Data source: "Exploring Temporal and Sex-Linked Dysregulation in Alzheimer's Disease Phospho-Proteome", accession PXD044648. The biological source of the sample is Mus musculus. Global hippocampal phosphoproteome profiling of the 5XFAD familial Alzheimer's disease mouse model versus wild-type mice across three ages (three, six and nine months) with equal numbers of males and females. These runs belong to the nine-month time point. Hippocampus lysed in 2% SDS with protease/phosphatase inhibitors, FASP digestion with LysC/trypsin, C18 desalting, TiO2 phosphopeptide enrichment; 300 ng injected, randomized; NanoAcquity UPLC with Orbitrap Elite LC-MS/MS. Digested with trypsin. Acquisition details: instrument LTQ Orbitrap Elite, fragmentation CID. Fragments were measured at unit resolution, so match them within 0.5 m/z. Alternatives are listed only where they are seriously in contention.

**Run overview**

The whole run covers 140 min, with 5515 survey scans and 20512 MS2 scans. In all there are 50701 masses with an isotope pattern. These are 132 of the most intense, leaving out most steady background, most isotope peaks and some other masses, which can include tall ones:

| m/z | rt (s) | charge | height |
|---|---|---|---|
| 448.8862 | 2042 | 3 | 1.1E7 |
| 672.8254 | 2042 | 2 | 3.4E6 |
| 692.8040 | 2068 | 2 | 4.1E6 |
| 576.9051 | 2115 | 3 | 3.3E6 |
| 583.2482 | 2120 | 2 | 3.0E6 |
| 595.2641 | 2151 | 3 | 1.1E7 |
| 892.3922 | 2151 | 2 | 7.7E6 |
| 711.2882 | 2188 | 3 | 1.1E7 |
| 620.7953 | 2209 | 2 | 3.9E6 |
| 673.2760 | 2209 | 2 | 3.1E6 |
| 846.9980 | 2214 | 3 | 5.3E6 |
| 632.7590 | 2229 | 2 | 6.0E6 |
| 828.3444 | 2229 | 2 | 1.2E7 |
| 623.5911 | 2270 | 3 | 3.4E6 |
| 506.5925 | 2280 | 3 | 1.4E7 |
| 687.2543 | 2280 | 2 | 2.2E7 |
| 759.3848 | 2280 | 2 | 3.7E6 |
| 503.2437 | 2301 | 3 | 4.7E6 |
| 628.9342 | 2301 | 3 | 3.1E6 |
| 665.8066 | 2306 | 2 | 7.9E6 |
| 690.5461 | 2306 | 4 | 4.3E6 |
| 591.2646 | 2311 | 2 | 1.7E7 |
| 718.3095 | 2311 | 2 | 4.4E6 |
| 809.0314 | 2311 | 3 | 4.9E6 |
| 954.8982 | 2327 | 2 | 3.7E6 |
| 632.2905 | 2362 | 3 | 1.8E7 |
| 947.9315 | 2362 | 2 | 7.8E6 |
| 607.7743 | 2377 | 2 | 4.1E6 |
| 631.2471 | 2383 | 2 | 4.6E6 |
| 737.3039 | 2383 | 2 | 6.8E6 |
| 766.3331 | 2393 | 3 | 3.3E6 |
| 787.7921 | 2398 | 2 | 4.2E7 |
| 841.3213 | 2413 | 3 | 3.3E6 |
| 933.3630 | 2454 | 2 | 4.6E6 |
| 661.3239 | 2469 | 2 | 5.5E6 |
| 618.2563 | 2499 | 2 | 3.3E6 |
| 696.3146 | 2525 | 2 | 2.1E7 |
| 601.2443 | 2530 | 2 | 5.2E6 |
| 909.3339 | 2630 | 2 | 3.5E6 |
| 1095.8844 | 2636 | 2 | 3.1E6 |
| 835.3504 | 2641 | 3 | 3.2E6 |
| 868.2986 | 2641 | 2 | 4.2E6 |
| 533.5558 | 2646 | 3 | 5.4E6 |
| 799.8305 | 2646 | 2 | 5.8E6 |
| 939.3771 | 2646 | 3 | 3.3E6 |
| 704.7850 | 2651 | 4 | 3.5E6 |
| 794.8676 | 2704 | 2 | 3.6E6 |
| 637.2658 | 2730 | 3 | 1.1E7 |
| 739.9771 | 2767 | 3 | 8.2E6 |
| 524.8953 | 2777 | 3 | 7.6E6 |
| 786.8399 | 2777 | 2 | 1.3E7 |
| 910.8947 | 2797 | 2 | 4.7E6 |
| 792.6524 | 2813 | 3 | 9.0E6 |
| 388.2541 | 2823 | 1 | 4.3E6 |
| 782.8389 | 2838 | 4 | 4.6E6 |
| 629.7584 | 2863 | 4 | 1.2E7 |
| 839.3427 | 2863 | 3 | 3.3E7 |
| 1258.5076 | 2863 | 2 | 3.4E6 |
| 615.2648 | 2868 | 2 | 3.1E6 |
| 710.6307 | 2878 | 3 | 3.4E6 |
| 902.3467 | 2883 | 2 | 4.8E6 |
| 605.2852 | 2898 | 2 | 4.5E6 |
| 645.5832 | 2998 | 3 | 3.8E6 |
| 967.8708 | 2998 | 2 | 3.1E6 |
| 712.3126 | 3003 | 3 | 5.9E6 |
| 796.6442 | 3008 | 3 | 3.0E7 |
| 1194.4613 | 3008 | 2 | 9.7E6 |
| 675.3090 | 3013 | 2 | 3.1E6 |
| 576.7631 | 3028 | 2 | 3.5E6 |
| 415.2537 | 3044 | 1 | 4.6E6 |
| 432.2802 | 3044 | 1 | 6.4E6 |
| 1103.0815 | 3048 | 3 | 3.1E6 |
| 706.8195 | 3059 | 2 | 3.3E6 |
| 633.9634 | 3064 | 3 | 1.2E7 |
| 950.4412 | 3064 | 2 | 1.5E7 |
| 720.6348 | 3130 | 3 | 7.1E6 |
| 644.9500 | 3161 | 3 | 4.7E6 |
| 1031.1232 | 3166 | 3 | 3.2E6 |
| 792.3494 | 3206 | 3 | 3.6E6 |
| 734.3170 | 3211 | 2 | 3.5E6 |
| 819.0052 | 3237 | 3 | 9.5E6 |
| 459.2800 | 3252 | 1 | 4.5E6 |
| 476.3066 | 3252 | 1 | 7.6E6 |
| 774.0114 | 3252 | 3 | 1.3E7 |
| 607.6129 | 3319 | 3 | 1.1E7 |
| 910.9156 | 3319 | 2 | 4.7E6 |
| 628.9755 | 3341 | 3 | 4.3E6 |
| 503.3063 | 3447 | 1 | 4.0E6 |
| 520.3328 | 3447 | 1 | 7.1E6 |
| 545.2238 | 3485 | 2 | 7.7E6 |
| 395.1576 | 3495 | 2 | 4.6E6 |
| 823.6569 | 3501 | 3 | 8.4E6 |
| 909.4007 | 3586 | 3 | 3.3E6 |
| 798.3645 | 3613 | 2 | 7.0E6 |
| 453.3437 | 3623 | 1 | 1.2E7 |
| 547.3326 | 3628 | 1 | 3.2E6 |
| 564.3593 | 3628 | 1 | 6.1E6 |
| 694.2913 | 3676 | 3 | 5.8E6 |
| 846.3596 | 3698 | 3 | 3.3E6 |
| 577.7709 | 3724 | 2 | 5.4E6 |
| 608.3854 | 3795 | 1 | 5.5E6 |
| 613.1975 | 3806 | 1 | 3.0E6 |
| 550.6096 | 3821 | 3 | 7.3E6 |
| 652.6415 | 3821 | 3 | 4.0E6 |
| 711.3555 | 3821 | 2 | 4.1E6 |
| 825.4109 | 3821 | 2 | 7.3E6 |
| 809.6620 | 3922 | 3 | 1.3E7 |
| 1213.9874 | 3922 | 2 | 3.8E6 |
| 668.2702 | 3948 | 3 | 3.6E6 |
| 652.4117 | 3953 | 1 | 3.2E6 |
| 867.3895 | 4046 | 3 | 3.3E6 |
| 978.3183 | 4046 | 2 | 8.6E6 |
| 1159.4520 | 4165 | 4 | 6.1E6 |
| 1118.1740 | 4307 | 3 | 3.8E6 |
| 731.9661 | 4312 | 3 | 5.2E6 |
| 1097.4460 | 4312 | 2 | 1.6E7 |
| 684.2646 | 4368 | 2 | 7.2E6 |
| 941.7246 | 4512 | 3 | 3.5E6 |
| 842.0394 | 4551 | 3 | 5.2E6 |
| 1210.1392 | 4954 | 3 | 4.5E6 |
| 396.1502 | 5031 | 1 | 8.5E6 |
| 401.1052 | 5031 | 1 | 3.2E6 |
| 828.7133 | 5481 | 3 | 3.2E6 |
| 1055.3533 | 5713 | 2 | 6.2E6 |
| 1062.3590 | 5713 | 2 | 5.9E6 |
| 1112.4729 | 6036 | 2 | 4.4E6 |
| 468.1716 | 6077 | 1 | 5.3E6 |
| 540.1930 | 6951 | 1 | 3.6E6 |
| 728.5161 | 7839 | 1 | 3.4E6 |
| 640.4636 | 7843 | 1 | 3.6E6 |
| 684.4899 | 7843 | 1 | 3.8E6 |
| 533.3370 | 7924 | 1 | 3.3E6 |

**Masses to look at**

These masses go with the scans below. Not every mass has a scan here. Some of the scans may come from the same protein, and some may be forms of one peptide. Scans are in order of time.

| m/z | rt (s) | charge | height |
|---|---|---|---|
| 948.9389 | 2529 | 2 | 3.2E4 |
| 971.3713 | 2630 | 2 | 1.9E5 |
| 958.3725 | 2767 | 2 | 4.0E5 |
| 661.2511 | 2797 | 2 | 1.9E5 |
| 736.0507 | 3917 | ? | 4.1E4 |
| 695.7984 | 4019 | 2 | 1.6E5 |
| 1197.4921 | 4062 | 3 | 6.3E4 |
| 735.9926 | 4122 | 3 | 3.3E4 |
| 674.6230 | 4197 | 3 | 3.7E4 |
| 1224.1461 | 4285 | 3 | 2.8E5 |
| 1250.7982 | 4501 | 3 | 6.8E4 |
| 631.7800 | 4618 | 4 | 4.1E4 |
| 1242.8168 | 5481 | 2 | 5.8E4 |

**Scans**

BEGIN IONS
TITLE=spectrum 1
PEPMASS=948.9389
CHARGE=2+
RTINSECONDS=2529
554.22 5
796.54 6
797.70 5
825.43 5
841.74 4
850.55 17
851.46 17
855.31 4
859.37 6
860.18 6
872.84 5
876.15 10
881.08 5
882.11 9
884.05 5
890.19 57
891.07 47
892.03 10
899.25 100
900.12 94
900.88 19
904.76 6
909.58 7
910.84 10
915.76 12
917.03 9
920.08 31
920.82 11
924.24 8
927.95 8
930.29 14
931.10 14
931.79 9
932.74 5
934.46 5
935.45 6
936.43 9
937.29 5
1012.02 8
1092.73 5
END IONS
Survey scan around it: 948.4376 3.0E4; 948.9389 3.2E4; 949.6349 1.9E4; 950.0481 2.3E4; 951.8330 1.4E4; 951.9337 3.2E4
Candidates, best first: not identified

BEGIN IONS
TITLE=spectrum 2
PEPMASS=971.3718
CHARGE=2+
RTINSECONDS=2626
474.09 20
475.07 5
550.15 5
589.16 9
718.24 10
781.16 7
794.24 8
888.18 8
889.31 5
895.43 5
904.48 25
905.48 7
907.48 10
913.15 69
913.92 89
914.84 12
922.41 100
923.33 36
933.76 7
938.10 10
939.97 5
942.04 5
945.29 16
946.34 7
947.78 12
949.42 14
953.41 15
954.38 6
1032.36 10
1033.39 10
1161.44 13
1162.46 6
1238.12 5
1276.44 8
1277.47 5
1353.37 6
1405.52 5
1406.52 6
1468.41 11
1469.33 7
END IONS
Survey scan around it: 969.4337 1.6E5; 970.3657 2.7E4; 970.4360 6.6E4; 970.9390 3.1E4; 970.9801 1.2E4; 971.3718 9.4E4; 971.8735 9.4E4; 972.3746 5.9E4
Candidates, best first:
1) GPS(+79.97)SQEDESGGLEDSPDR [uncertain, 60%]
2) GPSS(+79.97)QEDESGGLEDSPDR [uncertain, 40%]
Marked peaks (best match):
474.09 y4
589.16 y5
718.24 y6
888.18 y8
945.29 y9
1032.36 y10
1161.44 y11
1276.44 y12
1405.52 y13
781.16 b7
1353.37 b13
1468.41 b14
933.76 y17-H2O++
922.41 precursor-H3PO4++
475.07 y4 13C
889.31 y8 13C
946.34 y9 13C
1162.46 y11 13C
1277.47 y12 13C
1469.33 b14 13C

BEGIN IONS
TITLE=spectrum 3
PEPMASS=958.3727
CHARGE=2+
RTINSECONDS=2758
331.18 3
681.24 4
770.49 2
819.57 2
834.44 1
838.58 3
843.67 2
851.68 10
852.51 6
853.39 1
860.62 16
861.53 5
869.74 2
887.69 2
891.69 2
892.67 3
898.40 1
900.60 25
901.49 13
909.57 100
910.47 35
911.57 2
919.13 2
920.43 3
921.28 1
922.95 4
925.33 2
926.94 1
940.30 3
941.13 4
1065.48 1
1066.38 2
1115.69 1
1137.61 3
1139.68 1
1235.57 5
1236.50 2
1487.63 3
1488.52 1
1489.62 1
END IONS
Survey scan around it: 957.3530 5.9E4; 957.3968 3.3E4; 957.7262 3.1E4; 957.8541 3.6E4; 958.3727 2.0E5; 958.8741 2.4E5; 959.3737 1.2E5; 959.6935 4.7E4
Candidates, best first:
1) DYSEADGLS(+79.97)ERTT(+79.97)PSK [favoured, 65%]
2) DYSEADGLS(+79.97)ERT(+79.97)TPSK [outside chance, 15%]
3) DYSEADGLSERT(+79.97)T(+79.97)PSK [outside chance, 5%]
Marked peaks (best match):
331.18 y3
898.40 y7
1235.57 y10
819.57 y14++
900.60 y15++
681.24 b6
1137.61 y10-H3PO4
770.49 y14-H3PO4++
920.43 b9-H3PO4
1487.63 b13-H3PO4
851.68 y15-H3PO4++ or b8
909.57 precursor-H3PO4++
921.28 b9-H3PO4 13C
1236.50 y10 13C
1488.52 b13-H3PO4 13C

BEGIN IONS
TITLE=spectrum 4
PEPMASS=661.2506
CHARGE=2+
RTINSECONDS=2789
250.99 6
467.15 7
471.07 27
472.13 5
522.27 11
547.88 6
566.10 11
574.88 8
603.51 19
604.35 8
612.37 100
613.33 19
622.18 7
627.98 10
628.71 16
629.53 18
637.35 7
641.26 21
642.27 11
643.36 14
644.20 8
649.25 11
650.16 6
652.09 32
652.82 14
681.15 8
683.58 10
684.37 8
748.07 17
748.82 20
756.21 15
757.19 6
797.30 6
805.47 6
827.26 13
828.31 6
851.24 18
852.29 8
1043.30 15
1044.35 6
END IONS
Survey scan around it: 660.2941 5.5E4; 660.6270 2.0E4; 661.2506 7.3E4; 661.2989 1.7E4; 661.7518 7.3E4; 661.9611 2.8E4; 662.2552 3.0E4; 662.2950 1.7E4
Candidates, best first:
1) DYSEADGLS(+79.97)ER [secure, 99%]
Marked peaks:
471.07 y3
641.26 y5
756.21 y6
827.26 y7
1043.30 y9
522.27 y9++
566.10 b5
681.15 b6
851.24 b8
250.99 a2
467.15 a4
612.37 precursor-H3PO4++
652.09 precursor-H2O++
472.13 y3 13C
642.27 y5 13C
757.19 y6 13C
828.31 y7 13C
852.29 b8 13C
1044.35 y9 13C

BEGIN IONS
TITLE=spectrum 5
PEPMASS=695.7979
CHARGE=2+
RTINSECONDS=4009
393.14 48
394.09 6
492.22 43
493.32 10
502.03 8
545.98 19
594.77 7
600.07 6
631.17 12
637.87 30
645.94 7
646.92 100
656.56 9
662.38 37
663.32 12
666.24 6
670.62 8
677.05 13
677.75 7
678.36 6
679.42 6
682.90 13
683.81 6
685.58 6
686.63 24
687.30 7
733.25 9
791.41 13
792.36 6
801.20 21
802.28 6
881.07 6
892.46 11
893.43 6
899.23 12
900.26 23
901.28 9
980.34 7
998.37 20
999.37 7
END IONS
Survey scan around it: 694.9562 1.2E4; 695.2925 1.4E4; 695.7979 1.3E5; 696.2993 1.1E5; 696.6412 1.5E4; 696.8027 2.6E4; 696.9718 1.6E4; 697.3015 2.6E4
Candidates, best first:
1) SDS(+79.97)ETEGLVFAR [probable, 90%]
2) S(+79.97)DSETEGLVFAR [outside chance, 5%]
Marked peaks (best match):
393.14 y3
492.22 y4
662.38 y6
791.41 y7
892.46 y8
594.77 y10++
600.07 b5
899.23 b8
998.37 b9
545.98 y10-H3PO4++
502.03 b5-H3PO4
631.17 b6-H3PO4
801.20 b8-H3PO4
900.26 b9-H3PO4
980.34 b9-H2O
646.92 precursor-H3PO4++
686.63 precursor-H2O++
394.09 y3 13C
493.32 y4 13C
663.32 y6 13C
792.36 y7 13C
802.28 b8-H3PO4 13C
893.43 y8 13C
901.28 b9-H3PO4 13C
999.37 b9 13C

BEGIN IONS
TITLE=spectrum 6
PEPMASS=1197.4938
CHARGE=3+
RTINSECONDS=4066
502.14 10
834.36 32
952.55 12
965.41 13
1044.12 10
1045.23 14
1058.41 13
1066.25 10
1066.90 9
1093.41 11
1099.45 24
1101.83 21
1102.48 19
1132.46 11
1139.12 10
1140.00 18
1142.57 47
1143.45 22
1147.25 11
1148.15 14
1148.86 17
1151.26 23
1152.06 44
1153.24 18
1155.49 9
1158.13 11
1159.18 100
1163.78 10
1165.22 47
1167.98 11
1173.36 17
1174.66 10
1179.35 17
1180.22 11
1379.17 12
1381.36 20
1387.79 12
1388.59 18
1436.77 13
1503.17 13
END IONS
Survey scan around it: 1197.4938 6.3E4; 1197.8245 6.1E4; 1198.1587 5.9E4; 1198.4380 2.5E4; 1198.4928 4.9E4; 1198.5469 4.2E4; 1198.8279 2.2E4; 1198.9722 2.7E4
Candidates, best first:
1) GPSSQEDESGGLEDSPDRGAC(+57.02)ST(+79.97)PEMPQFESVK [uncertain, 55%]
2) GPSSQEDESGGLEDSPDRGAC(+57.02)S(+79.97)TPEMPQFESVK [outside chance, 30%]
Marked peaks (best match):
834.36 y7
965.41 y8
952.55 y16++
1058.41 y18++
1101.83 y19++
1159.18 y20++
1381.36 y25++
1503.17 y27++
1388.59 b14
1066.25 b21++
1379.17 b26++
1436.77 y26-H2O++
1165.22 precursor-H3PO4+++

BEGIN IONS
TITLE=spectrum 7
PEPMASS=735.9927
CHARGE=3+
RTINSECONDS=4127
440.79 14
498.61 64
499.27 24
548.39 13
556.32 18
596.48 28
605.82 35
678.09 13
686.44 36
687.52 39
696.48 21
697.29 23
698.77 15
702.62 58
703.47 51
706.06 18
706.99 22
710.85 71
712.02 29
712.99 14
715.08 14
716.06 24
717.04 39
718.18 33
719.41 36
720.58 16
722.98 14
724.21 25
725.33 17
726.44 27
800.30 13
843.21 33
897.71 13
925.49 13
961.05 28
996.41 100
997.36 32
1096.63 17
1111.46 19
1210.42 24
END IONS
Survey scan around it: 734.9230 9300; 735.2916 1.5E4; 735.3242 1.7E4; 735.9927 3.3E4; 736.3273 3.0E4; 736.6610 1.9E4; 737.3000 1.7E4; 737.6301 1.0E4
Candidates, best first:
1) DVAPPMEEEIVPGNDTTS(+79.97)PK [uncertain, 45%]
2) DVAPPMEEEIVPGNDTT(+79.97)SPK [outside chance, 5%]
3) DVAPPMEEEIVPGNDT(+79.97)TSPK [outside chance, 5%]
Marked peaks (best match):
996.41 y9
498.61 y9++
548.39 y10++
961.05 y17++
1111.46 b10
556.32 b10++
1210.42 b11
605.82 b11++
997.36 y9 13C

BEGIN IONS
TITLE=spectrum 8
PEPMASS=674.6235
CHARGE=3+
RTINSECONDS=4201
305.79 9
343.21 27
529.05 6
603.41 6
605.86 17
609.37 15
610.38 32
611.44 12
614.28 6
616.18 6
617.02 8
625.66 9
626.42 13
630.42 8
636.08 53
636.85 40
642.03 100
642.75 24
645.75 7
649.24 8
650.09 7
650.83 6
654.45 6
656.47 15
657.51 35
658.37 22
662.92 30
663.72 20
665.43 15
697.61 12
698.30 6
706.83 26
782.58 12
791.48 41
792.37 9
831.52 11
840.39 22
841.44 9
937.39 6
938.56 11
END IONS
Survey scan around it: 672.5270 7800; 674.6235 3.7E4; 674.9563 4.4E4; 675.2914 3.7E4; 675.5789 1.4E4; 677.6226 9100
Candidates, best first:
1) AKFS(+79.97)IGS(+79.97)DEDDSPGLPVK [favoured, 65%]
2) AKFS(+79.97)IGSDEDDS(+79.97)PGLPVK [outside chance, 20%]
Marked peaks (best match):
343.21 y3
610.38 y6
305.79 y6++
529.05 y10++
605.86 b10++
662.92 b11++
706.83 b12++
938.56 b17++
649.24 y13-H3PO4++
609.37 b5-H2O
614.28 b11-H3PO4++
654.45 b11-H2O++
657.51 b12-H3PO4++
791.48 b15-H3PO4++
831.52 b15-H2O++
697.61 y7 or b12-H2O++
642.03 precursor-H3PO4+++
611.44 y6 13C

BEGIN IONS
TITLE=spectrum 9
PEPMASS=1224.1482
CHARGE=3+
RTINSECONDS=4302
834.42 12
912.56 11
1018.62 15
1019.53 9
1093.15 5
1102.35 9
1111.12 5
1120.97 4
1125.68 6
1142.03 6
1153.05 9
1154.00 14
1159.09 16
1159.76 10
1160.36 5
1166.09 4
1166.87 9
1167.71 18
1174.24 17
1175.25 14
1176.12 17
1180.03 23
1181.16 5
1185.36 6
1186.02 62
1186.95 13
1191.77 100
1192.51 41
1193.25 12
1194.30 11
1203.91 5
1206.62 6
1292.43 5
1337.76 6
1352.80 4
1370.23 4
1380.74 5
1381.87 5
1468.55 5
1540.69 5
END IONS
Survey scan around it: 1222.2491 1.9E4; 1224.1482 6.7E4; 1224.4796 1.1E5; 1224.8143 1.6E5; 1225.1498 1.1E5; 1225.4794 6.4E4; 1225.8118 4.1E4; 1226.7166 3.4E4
Candidates, best first:
1) GPS(+79.97)SQEDESGGLEDS(+79.97)PDRGAC(+57.02)STPEMPQFESVK [outside chance, 35%]
2) GPSS(+79.97)QEDESGGLEDS(+79.97)PDRGAC(+57.02)STPEMPQFESVK [outside chance, 35%]
3) GPSSQEDES(+79.97)GGLEDS(+79.97)PDRGAC(+57.02)STPEMPQFESVK [outside chance, 15%]
Marked peaks (best match):
834.42 y7
1292.43 y11
912.56 y16++
1018.62 y18++
1102.35 y19++
1159.76 y20++
1337.76 y24++
1468.55 b14
1370.23 b26-H3PO4++
1191.77 precursor-H3PO4+++

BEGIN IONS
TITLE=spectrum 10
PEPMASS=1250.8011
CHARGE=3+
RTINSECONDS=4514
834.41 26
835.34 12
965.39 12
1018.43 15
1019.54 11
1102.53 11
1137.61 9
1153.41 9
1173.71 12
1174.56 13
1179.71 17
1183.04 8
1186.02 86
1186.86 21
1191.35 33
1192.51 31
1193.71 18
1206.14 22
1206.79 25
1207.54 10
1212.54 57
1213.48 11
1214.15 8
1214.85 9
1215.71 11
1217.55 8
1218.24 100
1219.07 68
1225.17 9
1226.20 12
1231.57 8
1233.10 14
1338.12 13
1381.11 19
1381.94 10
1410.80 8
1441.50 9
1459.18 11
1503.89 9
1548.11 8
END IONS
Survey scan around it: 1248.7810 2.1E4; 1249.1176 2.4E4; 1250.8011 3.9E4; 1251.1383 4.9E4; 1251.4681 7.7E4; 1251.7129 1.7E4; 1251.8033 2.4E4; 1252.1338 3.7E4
Candidates, best first:
1) GPS(+79.97)S(+79.97)QEDESGGLEDS(+79.97)PDRGAC(+57.02)STPEMPQFESVK [outside chance, 35%]
2) GPS(+79.97)SQEDES(+79.97)GGLEDS(+79.97)PDRGAC(+57.02)STPEMPQFESVK [outside chance, 10%]
3) GPSS(+79.97)QEDES(+79.97)GGLEDS(+79.97)PDRGAC(+57.02)STPEMPQFESVK [outside chance, 10%]
4) GPS(+79.97)S(+79.97)QEDES(+79.97)GGLEDSPDRGAC(+57.02)STPEMPQFESVK [outside chance, 5%]
Marked peaks (best match):
834.41 y7
965.39 y8
1018.43 y18++
1381.11 y25++
1186.02 b21++
1459.18 b26++
1137.61 b21-H3PO4++
1191.35 b11 or y10
1231.57 b23-H3PO4++ or y22-H3PO4++
1218.24 precursor-H3PO4+++
835.34 y7 13C

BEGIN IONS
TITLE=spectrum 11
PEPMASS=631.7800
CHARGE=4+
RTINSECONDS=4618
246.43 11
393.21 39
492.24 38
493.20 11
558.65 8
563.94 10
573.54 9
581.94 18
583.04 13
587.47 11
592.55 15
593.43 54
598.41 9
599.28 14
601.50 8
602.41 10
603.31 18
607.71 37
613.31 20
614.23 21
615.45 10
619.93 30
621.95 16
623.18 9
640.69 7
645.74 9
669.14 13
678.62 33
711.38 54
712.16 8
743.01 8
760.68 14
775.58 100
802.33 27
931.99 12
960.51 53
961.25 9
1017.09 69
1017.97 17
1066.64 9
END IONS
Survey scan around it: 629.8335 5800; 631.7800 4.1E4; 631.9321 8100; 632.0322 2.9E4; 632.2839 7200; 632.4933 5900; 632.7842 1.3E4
Candidates, best first:
1) SLPELDRDKS(+79.97)DSET(+79.97)EGLVFAR [outside chance, 25%]
2) S(+79.97)LPELDRDKSDSET(+79.97)EGLVFAR [outside chance, 25%]
3) S(+79.97)LPELDRDKSDS(+79.97)ETEGLVFAR [outside chance, 20%]
4) SLPELDRDKS(+79.97)DS(+79.97)ETEGLVFAR [outside chance, 15%]
Marked peaks (best match):
393.21 y3
492.24 y4
775.58 y19+++
669.14 b11++
931.99 b15++
621.95 b15+++
960.51 b16++
640.69 b16+++
1017.09 b17++
678.62 b17+++
1066.64 b18++
711.38 b18+++
760.68 b19+++
602.41 b10-H2O++
619.93 b11-H3PO4++
607.71 precursor-H3PO4++++
493.20 y4 13C

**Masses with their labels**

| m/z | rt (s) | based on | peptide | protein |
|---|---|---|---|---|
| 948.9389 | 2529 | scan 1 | unknown | - |
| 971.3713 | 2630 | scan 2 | GPS(+79.97)SQEDESGGLEDSPDR (site uncertain) | Epb41l1 |
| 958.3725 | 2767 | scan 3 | DYSEADGLS(+79.97)ERTT(+79.97)PSK (site uncertain) | Epb41l1 |
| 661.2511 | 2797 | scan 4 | DYSEADGLS(+79.97)ER | Epb41l1 |
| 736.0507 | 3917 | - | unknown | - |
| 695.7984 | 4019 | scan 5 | SDS(+79.97)ETEGLVFAR (site uncertain) | Epb41l1 |
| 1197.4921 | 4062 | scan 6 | GPSSQEDESGGLEDSPDRGAC(+57.02)ST(+79.97)PEMPQFESVK (site uncertain) | Epb41l1 |
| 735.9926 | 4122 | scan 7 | DVAPPMEEEIVPGNDTTS(+79.97)PK (only a guess) | Map4, if the peptide is right |
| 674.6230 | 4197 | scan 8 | AKFS(+79.97)IGS(+79.97)DEDDSPGLPVK (site uncertain) | Slc4a3 |
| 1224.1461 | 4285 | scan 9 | GPS(+79.97)SQEDESGGLEDS(+79.97)PDRGAC(+57.02)STPEMPQFESVK (site uncertain) | Epb41l1 |
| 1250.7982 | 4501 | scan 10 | GPS(+79.97)S(+79.97)QEDESGGLEDS(+79.97)PDRGAC(+57.02)STPEMPQFESVK (only a guess) | Epb41l1, if the peptide is right |
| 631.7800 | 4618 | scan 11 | SLPELDRDKS(+79.97)DSET(+79.97)EGLVFAR (site uncertain) | Epb41l1 |
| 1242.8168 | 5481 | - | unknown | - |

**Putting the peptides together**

- Scans 2, 3, 4, 5, 6, 9 and 11: 6 peptides of Erythrocyte membrane protein band 4.1 like 1 (Epb41l1, E9PV14). These scans cover residues 67-82, 1316-1336 and 1340-1372 of its 1556 residues. Scan 10 may belong here too.